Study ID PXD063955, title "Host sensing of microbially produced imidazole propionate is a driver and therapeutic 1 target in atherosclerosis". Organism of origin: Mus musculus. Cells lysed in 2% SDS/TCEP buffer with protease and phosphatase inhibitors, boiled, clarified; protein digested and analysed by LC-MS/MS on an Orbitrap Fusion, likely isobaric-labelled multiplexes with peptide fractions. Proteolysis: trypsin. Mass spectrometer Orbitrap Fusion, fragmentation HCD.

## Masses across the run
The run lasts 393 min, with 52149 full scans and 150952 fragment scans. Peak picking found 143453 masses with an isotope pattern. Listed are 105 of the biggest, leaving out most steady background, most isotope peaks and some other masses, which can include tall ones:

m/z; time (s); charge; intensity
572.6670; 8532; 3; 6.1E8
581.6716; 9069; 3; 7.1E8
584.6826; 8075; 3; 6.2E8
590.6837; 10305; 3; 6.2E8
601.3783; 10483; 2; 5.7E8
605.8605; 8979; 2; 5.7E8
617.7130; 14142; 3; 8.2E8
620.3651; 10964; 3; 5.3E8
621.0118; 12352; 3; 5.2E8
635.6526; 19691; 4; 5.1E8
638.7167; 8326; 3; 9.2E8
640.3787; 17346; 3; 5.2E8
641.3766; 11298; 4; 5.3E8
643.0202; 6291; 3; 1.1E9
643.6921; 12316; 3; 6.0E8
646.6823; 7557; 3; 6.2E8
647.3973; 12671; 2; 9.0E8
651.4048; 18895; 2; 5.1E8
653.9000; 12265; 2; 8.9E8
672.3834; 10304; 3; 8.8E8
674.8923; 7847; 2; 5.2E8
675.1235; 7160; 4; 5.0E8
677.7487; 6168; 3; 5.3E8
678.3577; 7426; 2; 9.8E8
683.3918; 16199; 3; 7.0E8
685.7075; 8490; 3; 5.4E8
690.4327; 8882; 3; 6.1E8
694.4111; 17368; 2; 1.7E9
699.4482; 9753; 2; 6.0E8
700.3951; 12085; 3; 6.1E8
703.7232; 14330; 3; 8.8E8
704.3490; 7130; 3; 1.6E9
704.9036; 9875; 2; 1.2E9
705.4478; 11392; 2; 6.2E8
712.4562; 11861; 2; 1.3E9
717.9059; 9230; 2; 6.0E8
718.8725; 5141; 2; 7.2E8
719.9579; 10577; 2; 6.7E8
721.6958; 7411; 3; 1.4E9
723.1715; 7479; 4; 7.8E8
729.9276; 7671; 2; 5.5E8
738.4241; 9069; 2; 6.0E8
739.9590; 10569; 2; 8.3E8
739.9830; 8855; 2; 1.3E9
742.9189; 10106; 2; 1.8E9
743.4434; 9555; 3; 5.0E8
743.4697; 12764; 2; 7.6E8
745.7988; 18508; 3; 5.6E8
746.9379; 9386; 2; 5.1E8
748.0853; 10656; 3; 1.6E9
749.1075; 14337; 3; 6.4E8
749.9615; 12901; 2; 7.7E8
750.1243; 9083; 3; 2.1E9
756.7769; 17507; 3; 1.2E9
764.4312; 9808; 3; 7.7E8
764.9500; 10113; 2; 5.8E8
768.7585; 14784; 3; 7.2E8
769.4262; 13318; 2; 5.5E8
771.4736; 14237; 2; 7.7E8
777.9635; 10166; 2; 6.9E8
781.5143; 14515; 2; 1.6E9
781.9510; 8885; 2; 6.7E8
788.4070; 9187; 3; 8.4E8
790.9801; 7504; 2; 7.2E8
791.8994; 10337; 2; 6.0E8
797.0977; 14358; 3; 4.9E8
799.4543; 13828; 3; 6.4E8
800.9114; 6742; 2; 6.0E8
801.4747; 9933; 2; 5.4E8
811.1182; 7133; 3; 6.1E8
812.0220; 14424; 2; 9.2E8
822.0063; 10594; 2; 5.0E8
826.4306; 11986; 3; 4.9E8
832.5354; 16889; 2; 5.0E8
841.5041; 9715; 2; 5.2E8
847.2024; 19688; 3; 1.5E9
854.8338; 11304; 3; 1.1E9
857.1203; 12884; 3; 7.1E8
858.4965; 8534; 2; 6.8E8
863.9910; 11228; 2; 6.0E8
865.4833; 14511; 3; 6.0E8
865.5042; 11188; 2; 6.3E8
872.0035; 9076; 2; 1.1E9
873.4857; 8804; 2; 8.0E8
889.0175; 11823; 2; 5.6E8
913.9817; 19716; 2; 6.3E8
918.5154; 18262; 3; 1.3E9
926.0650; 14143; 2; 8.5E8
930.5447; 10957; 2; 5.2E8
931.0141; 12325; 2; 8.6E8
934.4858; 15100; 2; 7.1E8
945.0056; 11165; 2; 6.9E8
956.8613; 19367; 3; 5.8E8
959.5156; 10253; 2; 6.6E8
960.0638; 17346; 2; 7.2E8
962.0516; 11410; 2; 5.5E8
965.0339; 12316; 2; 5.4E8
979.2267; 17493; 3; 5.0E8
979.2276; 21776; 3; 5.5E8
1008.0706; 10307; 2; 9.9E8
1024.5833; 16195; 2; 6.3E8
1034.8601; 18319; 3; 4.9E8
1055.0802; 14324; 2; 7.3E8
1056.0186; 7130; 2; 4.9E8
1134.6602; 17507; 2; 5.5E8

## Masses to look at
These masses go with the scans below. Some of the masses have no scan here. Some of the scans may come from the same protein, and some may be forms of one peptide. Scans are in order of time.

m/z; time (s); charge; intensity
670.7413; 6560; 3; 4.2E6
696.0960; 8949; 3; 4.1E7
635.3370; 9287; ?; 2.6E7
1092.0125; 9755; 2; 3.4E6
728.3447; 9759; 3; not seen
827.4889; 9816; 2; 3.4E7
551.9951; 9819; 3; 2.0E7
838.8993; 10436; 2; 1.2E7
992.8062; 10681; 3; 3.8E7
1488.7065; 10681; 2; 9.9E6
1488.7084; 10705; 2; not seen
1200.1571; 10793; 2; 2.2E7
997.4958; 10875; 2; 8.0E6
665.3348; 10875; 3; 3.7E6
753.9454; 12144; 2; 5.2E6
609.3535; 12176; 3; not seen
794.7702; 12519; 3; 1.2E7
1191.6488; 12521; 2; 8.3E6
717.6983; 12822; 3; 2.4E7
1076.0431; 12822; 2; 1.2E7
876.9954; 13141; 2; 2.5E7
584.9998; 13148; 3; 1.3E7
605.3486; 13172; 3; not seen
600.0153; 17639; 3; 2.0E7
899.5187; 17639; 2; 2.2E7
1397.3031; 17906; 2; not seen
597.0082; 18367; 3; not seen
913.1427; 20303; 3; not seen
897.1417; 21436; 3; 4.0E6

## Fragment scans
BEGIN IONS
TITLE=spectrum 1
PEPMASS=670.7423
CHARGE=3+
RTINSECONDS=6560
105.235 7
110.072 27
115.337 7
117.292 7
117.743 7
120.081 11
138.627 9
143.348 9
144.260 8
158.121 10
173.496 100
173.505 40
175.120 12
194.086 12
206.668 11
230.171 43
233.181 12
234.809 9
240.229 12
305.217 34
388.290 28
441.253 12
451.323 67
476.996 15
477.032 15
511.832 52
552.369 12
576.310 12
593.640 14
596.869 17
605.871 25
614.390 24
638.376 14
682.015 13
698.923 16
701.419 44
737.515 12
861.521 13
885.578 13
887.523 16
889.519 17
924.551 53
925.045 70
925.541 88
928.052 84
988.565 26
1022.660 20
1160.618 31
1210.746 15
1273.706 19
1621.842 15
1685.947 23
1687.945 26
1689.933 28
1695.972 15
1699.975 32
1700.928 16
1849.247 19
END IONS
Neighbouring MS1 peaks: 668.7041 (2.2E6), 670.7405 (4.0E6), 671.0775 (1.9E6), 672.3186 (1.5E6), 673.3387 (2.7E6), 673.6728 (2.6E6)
Assignment: (+304.21)-K(+304.21)IGDTSVSYK(+304.21) [secure, 99%]
Peak identities:
451.323 y1
614.390 y2
701.419 y3
887.523 y5
988.565 y6
1160.618 y8
1273.706 y9
737.515 b1
1022.660 b4
511.832 b4++
1210.746 b6
605.871 b6++
698.923 b8++
596.869 b6-H2O++
305.217 cleaved tag

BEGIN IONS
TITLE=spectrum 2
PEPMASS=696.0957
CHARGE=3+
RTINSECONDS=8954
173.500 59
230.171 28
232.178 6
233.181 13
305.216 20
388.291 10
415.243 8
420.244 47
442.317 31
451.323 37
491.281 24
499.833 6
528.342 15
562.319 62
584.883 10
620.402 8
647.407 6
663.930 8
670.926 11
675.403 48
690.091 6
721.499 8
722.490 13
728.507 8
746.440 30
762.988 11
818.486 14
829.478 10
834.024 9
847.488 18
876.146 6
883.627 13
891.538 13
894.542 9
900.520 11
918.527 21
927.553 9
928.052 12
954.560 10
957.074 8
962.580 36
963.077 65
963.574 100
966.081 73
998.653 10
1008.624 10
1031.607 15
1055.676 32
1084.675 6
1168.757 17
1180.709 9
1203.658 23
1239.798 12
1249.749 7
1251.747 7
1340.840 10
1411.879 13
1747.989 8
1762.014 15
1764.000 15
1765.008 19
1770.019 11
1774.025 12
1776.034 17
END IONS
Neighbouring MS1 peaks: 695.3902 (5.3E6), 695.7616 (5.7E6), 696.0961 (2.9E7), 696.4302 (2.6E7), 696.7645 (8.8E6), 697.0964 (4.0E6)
Assignment: (+304.21)-DAALATALGDK(+304.21)K(+304.21) [secure, 99%]
Peak identities:
451.323 y1
883.627 y2
442.317 y2++
998.653 y3
499.833 y3++
1055.676 y4
528.342 y4++
1168.757 y5
584.883 y5++
1239.798 y6
620.402 y6++
1340.840 y7
670.926 y7++
1411.879 y8
762.988 y9++
834.024 y11++
420.244 b1
491.281 b2
562.319 b3
675.403 b4
746.440 b5
847.488 b6
918.527 b7
1031.607 b8
1203.658 b10
818.486 b11++
829.478 b6-H2O
900.520 b7-H2O
647.407 a4
690.091 precursor-H2O+++
305.216 cleaved tag

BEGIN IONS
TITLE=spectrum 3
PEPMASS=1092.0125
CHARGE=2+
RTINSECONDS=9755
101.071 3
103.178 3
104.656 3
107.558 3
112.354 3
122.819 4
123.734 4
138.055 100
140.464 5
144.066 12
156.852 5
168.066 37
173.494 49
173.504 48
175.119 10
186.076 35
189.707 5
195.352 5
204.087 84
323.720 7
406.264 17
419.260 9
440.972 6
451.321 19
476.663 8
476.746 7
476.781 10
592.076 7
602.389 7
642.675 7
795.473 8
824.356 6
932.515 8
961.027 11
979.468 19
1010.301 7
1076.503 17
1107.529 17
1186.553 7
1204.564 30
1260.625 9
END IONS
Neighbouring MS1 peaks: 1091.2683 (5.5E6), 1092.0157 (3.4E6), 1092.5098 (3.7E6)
Assignment: (+304.21)-NTSEQDQPMGGWEMIR [probable, 90%]
Peak identities:
175.119 y1
1076.503 y9
419.260 b1
979.468 b6
1107.529 b7
101.071 immonium Q

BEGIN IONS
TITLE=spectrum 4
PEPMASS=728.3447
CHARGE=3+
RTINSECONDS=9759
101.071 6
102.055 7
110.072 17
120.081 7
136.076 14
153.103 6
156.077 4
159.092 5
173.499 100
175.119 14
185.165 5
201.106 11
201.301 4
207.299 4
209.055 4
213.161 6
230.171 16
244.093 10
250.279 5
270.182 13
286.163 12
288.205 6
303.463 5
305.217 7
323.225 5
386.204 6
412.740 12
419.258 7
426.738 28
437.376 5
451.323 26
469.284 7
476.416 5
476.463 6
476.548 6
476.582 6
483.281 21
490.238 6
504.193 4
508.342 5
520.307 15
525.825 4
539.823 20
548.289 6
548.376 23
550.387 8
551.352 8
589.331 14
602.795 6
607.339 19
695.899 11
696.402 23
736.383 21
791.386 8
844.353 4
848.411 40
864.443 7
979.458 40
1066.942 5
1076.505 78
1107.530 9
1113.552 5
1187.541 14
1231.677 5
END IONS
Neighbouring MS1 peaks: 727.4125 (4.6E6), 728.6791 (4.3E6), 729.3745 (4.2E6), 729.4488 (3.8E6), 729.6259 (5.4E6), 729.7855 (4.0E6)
The same neutral mass as scan 3, in a different charge state and at about the same time. Recurring here: scan 3's b1, b6, b7, y1 and y9.
Assignment: (+304.21)-NTSEQDQPMGGWEMIR [secure, 99%]
Peak identities:
175.119 y1
288.205 y2
548.289 y4
791.386 y6
848.411 y7
1076.505 y9
419.258 b1
520.307 b2
607.339 b3
736.383 b4
864.443 b5
979.458 b6
1107.530 b7
589.331 b3-H2O
1187.541 b8-NH3
504.193 int GWEM
101.071 immonium Q
102.055 immonium E
159.092 immonium W
305.217 cleaved tag

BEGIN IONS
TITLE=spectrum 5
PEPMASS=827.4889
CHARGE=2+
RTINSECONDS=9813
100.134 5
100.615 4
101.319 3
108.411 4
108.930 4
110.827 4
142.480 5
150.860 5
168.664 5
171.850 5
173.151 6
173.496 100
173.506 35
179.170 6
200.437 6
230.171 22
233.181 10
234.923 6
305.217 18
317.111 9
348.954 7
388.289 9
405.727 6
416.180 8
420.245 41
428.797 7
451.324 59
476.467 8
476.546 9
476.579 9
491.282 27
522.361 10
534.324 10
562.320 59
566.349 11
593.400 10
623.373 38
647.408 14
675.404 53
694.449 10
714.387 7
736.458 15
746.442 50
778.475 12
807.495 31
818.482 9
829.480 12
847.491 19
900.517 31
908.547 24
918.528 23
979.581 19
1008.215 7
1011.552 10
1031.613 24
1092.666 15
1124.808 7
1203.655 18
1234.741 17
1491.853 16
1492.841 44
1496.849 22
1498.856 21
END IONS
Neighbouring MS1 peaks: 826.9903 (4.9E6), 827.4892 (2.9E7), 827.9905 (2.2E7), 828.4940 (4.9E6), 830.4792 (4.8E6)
Against scan 2, this peptide measures about 432.30 Da lighter. Recurring here: scan 2's b3, b4, b5, b6, b7, b8, b10 and y1. Moved by the same mass: that scan's y3 to 566.349 (y2 here), y4 to 623.373 (y3 here), y5 to 736.458 (y4 here), y6 to 807.495 (y5 here), y7 to 908.547 (y6 here).
Assignment: (+304.21)-DAALATALGDK(+304.21) [secure, 99%]
Peak identities:
451.324 y1
566.349 y2
623.373 y3
736.458 y4
807.495 y5
908.547 y6
979.581 y7
1092.666 y8
1234.741 y10
420.245 b1
491.282 b2
562.320 b3
675.404 b4
746.442 b5
847.491 b6
918.528 b7
1031.613 b8
1203.655 b10
829.480 b6-H2O
900.517 b7-H2O
534.324 a3
647.408 a4
818.482 precursor-H2O++
305.217 cleaved tag

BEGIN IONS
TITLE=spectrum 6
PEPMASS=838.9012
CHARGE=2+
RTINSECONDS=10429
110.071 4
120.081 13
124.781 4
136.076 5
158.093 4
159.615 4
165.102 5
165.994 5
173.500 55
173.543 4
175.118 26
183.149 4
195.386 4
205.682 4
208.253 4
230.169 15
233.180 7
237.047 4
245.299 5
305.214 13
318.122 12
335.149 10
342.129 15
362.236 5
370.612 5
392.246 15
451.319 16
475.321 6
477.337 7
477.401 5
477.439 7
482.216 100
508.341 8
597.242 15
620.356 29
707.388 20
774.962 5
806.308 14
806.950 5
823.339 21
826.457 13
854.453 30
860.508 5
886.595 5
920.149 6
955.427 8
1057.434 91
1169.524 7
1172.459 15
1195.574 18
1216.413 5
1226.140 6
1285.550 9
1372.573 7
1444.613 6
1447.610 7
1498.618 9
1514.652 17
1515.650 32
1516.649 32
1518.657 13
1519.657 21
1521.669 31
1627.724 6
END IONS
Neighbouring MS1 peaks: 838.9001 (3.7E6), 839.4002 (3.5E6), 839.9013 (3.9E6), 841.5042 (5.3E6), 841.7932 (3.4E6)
Assignment: (+304.21)-SLDSFPEDFC(+57.02)R [secure, 99%]
Peak identities:
175.118 y1
335.149 y2
482.216 y3
597.242 y4
823.339 y6
1057.434 y8
1172.459 y9
1285.550 y10
392.246 b1
620.356 b3
707.388 b4
854.453 b5
1195.574 b8
158.093 y1-NH3
318.122 y2-NH3
806.308 y6-NH3
477.337 a2
826.457 a5
342.129 int PED
120.081 immonium F
305.214 cleaved tag

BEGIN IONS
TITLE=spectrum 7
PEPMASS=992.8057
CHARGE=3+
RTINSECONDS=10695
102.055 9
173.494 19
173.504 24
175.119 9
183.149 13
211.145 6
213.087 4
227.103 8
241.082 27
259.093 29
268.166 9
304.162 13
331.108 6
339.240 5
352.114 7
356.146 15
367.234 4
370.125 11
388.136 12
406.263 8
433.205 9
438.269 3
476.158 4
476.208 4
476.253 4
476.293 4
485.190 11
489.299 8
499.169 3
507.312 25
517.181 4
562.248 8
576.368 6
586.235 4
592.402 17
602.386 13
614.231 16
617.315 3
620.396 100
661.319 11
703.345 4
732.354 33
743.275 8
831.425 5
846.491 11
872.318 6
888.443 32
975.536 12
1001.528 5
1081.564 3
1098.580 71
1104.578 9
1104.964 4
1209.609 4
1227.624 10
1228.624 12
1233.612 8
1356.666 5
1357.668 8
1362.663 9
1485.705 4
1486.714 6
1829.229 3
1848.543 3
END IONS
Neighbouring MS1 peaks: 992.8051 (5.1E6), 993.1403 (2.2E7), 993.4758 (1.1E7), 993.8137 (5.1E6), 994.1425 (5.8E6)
Assignment: (+304.21)-TTIPEEEEEEEEEPIGVAVEEER [secure, 99%]
Peak identities:
175.119 y1
304.162 y2
433.205 y3
562.248 y4
661.319 y5
732.354 y6
831.425 y7
888.443 y8
1001.528 y9
1098.580 y10
1227.624 y11
1356.666 y12
1485.705 y13
406.263 b1
507.312 b2
620.396 b3
846.491 b5
975.536 b6
1104.578 b7
1233.612 b8
1362.663 b9
1081.564 y10-NH3
1209.609 y11-H2O
489.299 b2-H2O
602.386 b3-H2O
592.402 a3
183.149 int IP-CO
211.145 int IP
227.103 int PE
241.082 int EE-H2O
259.093 int EE
268.166 int PIG
356.146 int PEE
367.234 int PIGV
370.125 int EEE-H2O
388.136 int EEE
438.269 int PIGVA
485.190 int PEEE
517.181 int EEEE
614.231 int PEEEE
743.275 int PEEEEE
102.055 immonium E
1228.624 y11 13C
1486.714 y13 13C

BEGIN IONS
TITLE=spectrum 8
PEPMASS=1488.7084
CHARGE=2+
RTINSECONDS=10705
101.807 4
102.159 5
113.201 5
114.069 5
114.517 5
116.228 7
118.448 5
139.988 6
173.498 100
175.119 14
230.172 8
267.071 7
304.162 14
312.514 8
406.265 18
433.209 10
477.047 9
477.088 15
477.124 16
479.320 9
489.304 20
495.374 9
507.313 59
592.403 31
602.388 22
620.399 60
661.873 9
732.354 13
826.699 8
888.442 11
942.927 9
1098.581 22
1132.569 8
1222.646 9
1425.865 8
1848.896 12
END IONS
Same neutral mass as scan 7, at another charge and at about the same time. Shared peaks include that scan's b2, b3, y1, y2, y3, y6, y8 and y10.
Assignment: (+304.21)-TTIPEEEEEEEEEPIGVAVEEER [probable, 90%]
Peak identities:
175.119 y1
304.162 y2
433.209 y3
732.354 y6
888.442 y8
1098.581 y10
406.265 b1
507.313 b2
620.399 b3
489.304 b2-H2O
602.388 b3-H2O
479.320 a2
592.403 a3

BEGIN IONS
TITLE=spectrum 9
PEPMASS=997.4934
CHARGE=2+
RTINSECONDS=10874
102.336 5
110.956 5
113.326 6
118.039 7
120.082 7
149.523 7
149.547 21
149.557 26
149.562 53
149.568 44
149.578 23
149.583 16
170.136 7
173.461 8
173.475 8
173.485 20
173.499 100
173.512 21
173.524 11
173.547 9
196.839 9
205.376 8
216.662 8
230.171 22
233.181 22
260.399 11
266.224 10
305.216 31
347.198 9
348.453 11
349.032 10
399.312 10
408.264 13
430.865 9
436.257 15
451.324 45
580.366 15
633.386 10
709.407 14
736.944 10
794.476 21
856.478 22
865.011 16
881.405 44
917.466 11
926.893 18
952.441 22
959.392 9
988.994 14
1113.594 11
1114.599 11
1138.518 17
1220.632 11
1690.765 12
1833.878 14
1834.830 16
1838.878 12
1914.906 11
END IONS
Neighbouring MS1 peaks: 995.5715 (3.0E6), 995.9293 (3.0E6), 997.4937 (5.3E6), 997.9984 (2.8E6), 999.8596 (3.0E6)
Assignment: (+304.21)-MNESDAWFEEK(+304.21) [secure, 99%]
Peak identities:
451.324 y1
580.366 y2
709.407 y3
856.478 y4
1113.594 y6
436.257 b1
881.405 b5
952.441 b6
1138.518 b7
408.264 a1
988.994 precursor-NH3++
120.082 immonium F
305.216 cleaved tag
1114.599 y6 13C

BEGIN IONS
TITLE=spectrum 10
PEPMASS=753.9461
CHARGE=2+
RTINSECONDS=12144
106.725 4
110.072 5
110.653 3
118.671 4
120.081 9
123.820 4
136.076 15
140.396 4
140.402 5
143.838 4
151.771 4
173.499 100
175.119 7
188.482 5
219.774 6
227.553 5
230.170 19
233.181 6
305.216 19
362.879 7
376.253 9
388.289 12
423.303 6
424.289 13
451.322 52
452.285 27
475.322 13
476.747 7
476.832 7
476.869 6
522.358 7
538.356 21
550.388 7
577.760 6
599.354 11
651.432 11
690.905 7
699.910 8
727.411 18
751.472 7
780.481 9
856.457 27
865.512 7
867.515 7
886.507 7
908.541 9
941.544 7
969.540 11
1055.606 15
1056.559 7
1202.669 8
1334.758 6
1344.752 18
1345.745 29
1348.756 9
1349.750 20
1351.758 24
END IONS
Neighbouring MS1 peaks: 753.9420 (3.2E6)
Assignment: (+304.21)-FFQELSK(+304.21) [secure, 99%]
Peak identities:
451.322 y1
538.356 y2
651.432 y3
780.481 y4
908.541 y5
1055.606 y6
452.285 b1
599.354 b2
727.411 b3
856.457 b4
969.540 b5
424.289 a1
941.544 a5
120.081 immonium F
305.216 cleaved tag

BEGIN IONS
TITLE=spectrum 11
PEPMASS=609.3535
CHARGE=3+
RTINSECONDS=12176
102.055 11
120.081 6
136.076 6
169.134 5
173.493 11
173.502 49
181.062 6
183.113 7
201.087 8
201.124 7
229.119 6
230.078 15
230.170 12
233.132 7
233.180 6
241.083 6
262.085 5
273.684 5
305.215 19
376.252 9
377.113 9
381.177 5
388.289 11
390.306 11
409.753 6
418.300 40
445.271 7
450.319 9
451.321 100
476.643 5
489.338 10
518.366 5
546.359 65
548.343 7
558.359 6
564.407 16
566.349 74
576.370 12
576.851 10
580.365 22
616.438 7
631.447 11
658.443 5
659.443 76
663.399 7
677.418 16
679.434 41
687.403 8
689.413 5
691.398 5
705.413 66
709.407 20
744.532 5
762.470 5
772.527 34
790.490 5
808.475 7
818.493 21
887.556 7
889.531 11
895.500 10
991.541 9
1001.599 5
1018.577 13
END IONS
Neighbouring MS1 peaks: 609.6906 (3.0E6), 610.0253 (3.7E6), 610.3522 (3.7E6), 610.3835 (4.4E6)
Assignment: (+304.21)-ALSQ(+0.98)LAEVEEK(+304.21) [secure, 99%]
Peak identities:
451.321 y1
580.365 y2
709.407 y3
808.475 y4
376.252 b1
489.338 b2
576.370 b3
705.413 b4
818.493 b5
889.531 b6
1018.577 b7
691.398 y3-H2O
558.359 b3-H2O
687.403 b4-H2O
677.418 a4
102.055 immonium E
305.215 cleaved tag

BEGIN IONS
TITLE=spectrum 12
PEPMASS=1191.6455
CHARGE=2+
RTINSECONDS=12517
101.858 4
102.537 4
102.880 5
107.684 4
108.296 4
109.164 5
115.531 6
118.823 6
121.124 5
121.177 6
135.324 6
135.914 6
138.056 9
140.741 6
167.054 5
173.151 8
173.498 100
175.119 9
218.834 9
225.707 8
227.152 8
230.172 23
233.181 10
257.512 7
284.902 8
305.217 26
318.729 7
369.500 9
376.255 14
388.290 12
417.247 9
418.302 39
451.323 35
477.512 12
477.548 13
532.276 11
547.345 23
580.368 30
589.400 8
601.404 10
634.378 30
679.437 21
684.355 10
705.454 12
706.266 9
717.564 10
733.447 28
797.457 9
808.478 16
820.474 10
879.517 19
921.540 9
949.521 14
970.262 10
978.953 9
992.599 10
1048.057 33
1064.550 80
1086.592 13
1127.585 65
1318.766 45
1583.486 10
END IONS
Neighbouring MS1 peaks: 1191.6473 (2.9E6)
Assignment: (+304.21)-LESVSEDPTQLAEVEK(+304.21) [secure, 99%]
Peak identities:
451.323 y1
580.368 y2
679.437 y3
808.478 y4
879.517 y5
992.599 y6
1318.766 y9
418.302 b1
547.345 b2
634.378 b3
733.447 b4
820.474 b5
949.521 b6
1064.550 b7
705.454 a4
305.217 cleaved tag

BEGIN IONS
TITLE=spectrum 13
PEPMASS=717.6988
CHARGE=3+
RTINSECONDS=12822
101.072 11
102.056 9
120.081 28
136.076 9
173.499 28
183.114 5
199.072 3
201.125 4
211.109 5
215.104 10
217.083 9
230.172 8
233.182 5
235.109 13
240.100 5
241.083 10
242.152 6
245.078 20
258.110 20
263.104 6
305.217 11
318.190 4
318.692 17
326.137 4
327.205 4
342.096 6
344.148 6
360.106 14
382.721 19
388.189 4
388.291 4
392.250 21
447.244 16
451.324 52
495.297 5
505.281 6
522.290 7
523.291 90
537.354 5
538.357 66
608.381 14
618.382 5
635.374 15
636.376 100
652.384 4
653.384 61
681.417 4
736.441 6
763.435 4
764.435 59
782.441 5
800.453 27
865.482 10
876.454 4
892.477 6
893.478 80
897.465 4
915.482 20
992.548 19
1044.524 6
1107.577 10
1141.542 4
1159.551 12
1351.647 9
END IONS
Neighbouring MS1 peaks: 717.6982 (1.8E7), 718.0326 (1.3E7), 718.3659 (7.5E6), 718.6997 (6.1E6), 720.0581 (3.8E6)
Assignment: (+304.21)-SMIQEVDEDFDSK(+304.21) [secure, 99%]
Peak identities:
451.324 y1
538.357 y2
653.384 y3
800.453 y4
915.482 y5
1044.524 y6
1159.551 y7
392.250 b1
523.291 b2
636.376 b3
764.435 b4
893.478 b5
992.548 b6
1107.577 b7
1351.647 b9
635.374 y3-H2O
318.190 y3-H2O++
782.441 y4-H2O
897.465 y5-H2O
1141.542 y7-H2O
505.281 b2-H2O
876.454 b5-NH3
495.297 a2
608.381 a3
736.441 a4
865.482 a5
215.104 int VD
217.083 int DE-CO
235.109 int DF-CO
240.100 int QE-H2O
242.152 int IQ
245.078 int DE
258.110 int QE
263.104 int DF
326.137 int EVD-H2O
342.096 int DED-H2O
344.148 int EVD
360.106 int DED
101.072 immonium Q
102.056 immonium E
120.081 immonium F
305.217 cleaved tag

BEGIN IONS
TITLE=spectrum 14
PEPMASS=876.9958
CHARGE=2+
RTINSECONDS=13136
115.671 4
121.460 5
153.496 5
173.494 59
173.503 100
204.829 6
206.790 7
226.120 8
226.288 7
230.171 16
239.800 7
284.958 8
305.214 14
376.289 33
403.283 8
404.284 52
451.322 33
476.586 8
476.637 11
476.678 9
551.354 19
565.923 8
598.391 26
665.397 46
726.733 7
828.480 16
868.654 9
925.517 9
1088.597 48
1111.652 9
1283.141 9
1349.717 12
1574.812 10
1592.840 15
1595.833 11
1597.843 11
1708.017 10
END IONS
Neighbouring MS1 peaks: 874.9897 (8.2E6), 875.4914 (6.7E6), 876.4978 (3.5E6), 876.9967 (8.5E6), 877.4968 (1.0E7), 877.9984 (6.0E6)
Assignment: (+304.21)-VFNPYTEFK(+304.21) [secure, 99%]
Peak identities:
451.322 y1
598.391 y2
828.480 y4
1088.597 y6
1349.717 y8
404.284 b1
551.354 b2
665.397 b3
925.517 b5
376.289 a1
305.214 cleaved tag

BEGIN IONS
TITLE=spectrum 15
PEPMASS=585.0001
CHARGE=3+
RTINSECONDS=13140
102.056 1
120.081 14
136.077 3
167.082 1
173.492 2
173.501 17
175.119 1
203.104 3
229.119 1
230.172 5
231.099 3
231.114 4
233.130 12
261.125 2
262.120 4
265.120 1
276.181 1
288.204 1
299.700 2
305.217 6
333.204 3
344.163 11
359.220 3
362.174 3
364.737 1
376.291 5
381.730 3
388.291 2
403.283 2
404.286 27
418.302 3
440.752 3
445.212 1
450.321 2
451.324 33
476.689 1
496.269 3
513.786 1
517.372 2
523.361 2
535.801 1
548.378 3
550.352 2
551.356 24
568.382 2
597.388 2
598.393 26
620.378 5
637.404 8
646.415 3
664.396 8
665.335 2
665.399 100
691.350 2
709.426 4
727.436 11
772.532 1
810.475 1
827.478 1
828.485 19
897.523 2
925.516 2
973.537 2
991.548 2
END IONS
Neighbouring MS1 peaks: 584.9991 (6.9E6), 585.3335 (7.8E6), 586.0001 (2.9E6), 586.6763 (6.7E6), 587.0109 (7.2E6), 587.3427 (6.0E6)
The same neutral mass as scan 14, at another charge and at about the same time. The peaks in common include that scan's b1, b2, b3, b5, y1, y2 and y4.
Assignment: (+304.21)-VFNPYTEFK(+304.21) [secure, 99%]
Peak identities:
451.324 y1
598.393 y2
299.700 y2++
727.436 y3
828.485 y4
991.548 y5
404.286 b1
551.356 b2
665.399 b3
925.516 b5
709.426 y3-H2O
810.475 y4-H2O
973.537 y5-H2O
535.801 y6-H2O++
376.291 a1
523.361 a2
637.404 a3
897.523 a5
203.104 int TE-CO
231.099 int TE
233.130 int PY-CO
261.125 int PY
262.120 int FN
265.120 int YT
344.163 int PYT-H2O
362.174 int PYT
102.056 immonium E
120.081 immonium F
136.077 immonium Y
305.217 cleaved tag

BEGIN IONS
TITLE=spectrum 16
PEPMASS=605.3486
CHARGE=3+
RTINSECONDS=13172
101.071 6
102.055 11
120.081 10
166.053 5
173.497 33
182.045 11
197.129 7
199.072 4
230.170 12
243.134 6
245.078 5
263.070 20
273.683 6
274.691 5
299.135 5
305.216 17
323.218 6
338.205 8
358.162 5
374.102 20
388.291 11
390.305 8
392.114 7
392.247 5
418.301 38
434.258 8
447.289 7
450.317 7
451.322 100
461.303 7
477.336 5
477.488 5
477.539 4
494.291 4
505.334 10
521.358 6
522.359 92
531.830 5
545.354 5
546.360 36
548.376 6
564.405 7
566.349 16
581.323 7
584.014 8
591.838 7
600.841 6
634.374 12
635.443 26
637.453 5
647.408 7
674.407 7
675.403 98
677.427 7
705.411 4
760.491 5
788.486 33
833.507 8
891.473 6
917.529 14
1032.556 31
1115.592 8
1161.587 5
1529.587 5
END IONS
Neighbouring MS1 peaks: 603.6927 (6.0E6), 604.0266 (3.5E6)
Assignment: (+304.21)-IQELEDM(+15.99)LAK(+304.21) [secure, 99%]
Peak identities:
451.322 y1
522.359 y2
635.443 y3
418.301 b1
546.360 b2
675.403 b3
788.486 b4
917.529 b5
1032.556 b6
505.334 y2-NH3
833.507 y5-CH4SO
1115.592 b7-CH4SO
1161.587 b7-H2O
390.305 a1
647.408 a3
760.491 a4
584.014 precursor-CH4SO+++
243.134 int EL
245.078 int ED
263.070 int DM(+15.99)
358.162 int LED
374.102 int EDM(+15.99)-H2O
392.114 int EDM(+15.99)
101.071 immonium Q
102.055 immonium E
305.216 cleaved tag

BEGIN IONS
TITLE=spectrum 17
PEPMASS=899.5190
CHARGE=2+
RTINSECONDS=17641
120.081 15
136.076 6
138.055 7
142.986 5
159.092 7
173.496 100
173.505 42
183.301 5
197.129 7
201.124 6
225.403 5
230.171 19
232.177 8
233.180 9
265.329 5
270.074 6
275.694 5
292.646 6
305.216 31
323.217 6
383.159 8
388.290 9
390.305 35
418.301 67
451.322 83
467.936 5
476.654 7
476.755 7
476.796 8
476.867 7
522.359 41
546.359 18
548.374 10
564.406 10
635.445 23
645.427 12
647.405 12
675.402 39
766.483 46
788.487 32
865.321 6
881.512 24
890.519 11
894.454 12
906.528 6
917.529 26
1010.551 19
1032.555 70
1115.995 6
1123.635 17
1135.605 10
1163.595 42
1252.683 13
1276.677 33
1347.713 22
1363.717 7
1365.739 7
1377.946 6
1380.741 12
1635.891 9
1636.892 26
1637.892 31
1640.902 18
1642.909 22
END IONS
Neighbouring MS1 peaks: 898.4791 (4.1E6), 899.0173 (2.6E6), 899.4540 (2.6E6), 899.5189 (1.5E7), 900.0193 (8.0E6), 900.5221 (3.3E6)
Compared with scan 16, the neutral mass is about 16.00 Da lighter. Recurring here: scan 16's b2, b3, b4, b5, b6, y1, y2 and y3.
Assignment: (+304.21)-IQELEDMLAK(+304.21) [secure, 99%]
Peak identities:
451.322 y1
522.359 y2
635.445 y3
766.483 y4
881.512 y5
1010.551 y6
1123.635 y7
1252.683 y8
1380.741 y9
418.301 b1
546.359 b2
675.402 b3
788.487 b4
917.529 b5
1032.555 b6
1163.595 b7
1276.677 b8
1347.713 b9
1363.717 y9-NH3
390.305 a1
647.405 a3
1135.605 a7
890.519 precursor-H2O++
305.216 cleaved tag

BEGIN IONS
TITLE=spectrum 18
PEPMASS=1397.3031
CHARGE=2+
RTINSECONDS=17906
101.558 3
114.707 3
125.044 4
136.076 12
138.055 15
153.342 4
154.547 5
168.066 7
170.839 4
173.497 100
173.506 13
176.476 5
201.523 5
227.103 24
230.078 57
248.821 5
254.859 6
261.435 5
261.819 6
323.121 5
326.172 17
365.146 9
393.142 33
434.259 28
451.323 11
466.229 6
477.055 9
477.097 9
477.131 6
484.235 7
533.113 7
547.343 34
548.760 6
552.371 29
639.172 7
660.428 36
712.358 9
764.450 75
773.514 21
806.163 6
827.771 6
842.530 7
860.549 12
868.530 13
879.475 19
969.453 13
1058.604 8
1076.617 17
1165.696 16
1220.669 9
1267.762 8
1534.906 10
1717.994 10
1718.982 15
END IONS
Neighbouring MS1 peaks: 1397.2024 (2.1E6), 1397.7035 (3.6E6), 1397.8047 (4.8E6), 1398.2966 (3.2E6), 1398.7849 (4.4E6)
Assignment: (+304.21)-ELILSSEPSPAVTPVTPTTLIAPR [probable, 90%]
Peak identities:
868.530 y8
1165.696 y11
1717.994 y17
434.259 b1
547.343 b2
660.428 b3
773.514 b4
860.549 b5
1076.617 b7
842.530 b5-H2O
1058.604 b7-H2O

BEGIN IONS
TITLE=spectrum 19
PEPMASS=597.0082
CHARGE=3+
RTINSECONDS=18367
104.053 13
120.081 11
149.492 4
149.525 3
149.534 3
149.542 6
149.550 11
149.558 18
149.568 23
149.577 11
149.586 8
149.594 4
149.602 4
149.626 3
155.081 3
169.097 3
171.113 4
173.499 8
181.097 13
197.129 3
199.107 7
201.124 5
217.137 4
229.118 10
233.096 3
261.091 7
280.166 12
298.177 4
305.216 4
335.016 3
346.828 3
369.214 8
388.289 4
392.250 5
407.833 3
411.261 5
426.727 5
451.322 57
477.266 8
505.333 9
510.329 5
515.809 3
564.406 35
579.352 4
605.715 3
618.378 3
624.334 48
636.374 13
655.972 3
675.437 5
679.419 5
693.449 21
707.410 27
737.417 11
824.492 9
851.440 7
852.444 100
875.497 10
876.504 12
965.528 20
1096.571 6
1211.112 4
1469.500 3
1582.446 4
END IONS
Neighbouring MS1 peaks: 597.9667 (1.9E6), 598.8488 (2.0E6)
Assignment: (+304.21)-DGFIDLMELK(+304.21) [secure, 99%]
Peak identities:
451.322 y1
564.406 y2
693.449 y3
824.492 y4
477.266 b2
624.334 b3
737.417 b4
852.444 b5
965.528 b6
1096.571 b7
675.437 y3-H2O
392.250 a1
201.124 int ID-CO
229.118 int ID
233.096 int ME-CO
261.091 int ME
104.053 immonium M
120.081 immonium F
305.216 cleaved tag

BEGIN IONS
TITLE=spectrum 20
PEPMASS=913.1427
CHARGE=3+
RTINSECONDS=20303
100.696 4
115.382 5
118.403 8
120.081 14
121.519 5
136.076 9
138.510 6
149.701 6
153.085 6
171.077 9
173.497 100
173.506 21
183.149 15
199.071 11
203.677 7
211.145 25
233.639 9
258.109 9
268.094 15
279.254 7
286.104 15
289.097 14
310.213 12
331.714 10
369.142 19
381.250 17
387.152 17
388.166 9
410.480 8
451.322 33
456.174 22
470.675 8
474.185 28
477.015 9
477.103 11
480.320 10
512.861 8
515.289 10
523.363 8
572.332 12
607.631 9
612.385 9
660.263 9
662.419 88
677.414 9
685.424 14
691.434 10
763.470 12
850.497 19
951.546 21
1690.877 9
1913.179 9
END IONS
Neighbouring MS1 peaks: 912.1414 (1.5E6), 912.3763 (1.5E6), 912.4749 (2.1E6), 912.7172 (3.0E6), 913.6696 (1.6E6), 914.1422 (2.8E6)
Assignment: (+42.01)-SSSTSWELPLVAVC(+57.02)QVTSTPNK(+304.21) [uncertain, 60%]
Peak identities:
451.322 y1
662.419 y3
331.714 y3++
763.470 y4
850.497 y5
951.546 y6
199.071 b2-H2O
286.104 b3-H2O
387.152 b4-H2O
474.185 b5-H2O
660.263 b6-H2O
310.213 int PLV
381.250 int PLVA
388.166 int VC(+57.02)Q
480.320 int PLVAV

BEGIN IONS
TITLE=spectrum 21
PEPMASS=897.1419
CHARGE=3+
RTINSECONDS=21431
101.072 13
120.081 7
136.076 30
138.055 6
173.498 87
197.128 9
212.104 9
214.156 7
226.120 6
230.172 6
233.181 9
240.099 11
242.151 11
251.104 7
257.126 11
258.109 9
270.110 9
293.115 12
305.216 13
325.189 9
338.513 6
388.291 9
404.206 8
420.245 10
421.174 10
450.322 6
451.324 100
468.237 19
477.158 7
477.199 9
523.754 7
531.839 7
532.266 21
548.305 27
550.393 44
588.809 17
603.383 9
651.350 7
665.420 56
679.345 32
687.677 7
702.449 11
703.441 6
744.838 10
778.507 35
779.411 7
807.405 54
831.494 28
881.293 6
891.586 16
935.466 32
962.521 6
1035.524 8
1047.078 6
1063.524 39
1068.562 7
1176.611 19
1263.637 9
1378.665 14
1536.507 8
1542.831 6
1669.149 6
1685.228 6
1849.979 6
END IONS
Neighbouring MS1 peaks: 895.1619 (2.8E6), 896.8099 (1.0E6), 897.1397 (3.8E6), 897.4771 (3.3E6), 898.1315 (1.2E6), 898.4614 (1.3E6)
Assignment: (+304.21)-DQMQQQLSDYEQLLDVK(+304.21) [secure, 99%]
Peak identities:
451.324 y1
550.393 y2
665.420 y3
778.507 y4
891.586 y5
420.245 b1
548.305 b2
679.345 b3
807.405 b4
935.466 b5
1063.524 b6
1176.611 b7
1263.637 b8
1378.665 b9
651.350 a3
779.411 a4
1035.524 a6
214.156 int QL-CO
240.099 int EQ-H2O
242.151 int QL
257.126 int QQ
258.109 int EQ
293.115 int YE
421.174 int YEQ
101.072 immonium Q
136.076 immonium Y
305.216 cleaved tag

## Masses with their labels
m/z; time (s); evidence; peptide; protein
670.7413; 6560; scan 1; (+304.21)-K(+304.21)IGDTSVSYK(+304.21); Lmnb1
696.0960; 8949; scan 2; (+304.21)-DAALATALGDK(+304.21)K(+304.21); Lmnb1
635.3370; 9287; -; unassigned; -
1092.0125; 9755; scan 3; (+304.21)-NTSEQDQPMGGWEMIR; Lmnb1
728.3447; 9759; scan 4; (+304.21)-NTSEQDQPMGGWEMIR; Lmnb1
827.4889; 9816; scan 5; (+304.21)-DAALATALGDK(+304.21); Lmnb1
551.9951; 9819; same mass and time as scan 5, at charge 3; (+304.21)-DAALATALGDK(+304.21); Lmnb1
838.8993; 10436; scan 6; (+304.21)-SLDSFPEDFC(+57.02)R; Scyl1
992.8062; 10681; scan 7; (+304.21)-TTIPEEEEEEEEEPIGVAVEEER; Lmnb1
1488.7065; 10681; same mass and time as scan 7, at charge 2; (+304.21)-TTIPEEEEEEEEEPIGVAVEEER; Lmnb1
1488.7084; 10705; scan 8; (+304.21)-TTIPEEEEEEEEEPIGVAVEEER; Lmnb1
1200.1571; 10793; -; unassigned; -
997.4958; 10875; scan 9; (+304.21)-MNESDAWFEEK(+304.21); Snx2
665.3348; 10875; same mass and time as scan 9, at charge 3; (+304.21)-MNESDAWFEEK(+304.21); Snx2
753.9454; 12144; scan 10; (+304.21)-FFQELSK(+304.21); Scyl1
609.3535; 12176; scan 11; (+304.21)-ALSQ(+0.98)LAEVEEK(+304.21); Snx2 (or a close relative)
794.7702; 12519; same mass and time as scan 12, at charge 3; (+304.21)-LESVSEDPTQLAEVEK(+304.21); Scyl1
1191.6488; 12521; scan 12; (+304.21)-LESVSEDPTQLAEVEK(+304.21); Scyl1
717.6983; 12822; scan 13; (+304.21)-SMIQEVDEDFDSK(+304.21); Efhd2
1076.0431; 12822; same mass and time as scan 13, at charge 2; (+304.21)-SMIQEVDEDFDSK(+304.21); Efhd2
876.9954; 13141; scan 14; (+304.21)-VFNPYTEFK(+304.21); Efhd2
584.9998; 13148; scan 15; (+304.21)-VFNPYTEFK(+304.21); Efhd2
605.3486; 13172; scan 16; (+304.21)-IQELEDM(+15.99)LAK(+304.21); Lmnb1
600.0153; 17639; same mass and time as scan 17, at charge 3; (+304.21)-IQELEDMLAK(+304.21); Lmnb1
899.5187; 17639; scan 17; (+304.21)-IQELEDMLAK(+304.21); Lmnb1
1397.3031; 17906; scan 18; (+304.21)-ELILSSEPSPAVTPVTPTTLIAPR; Snx2
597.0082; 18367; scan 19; (+304.21)-DGFIDLMELK(+304.21); Efhd2 (or a close relative)
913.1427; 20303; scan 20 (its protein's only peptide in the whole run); (+42.01)-SSSTSWELPLVAVC(+57.02)QVTSTPNK(+304.21) (uncertain); Nit1, if the peptide is right (rests on one peptide)
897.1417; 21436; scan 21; (+304.21)-DQMQQQLSDYEQLLDVK(+304.21); Lmnb1

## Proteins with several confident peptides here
- Scans 1, 2, 3, 4, 5, 7, 8, 16, 17 and 21: 7 peptides of Lamin-B1 (Lmnb1, P14733). These scans cover residues 147-158, 322-331, 352-368, 459-484 and 549-571 of its 588 residues.
- Scans 6, 10 and 12: 3 peptides of N-terminal kinase-like protein (Scyl1, Q9EQC5). These scans cover residues 293-310 and 537-552 of its 806 residues.
- Scans 9, 11 and 18: 3 peptides of Sorting nexin-2 (Snx2, Q9CWK8). These scans cover residues 89-112, 299-309 and 363-373 of its 519 residues. 1 of the peptides could also come from a close relative.
- Scans 13, 14, 15 and 19: 3 peptides of EF-hand domain-containing protein D2 (Efhd2, Q9D8Y0). These scans cover residues 79-87, 109-118 and 135-147 of its 240 residues. 1 of the peptides could also come from a close relative.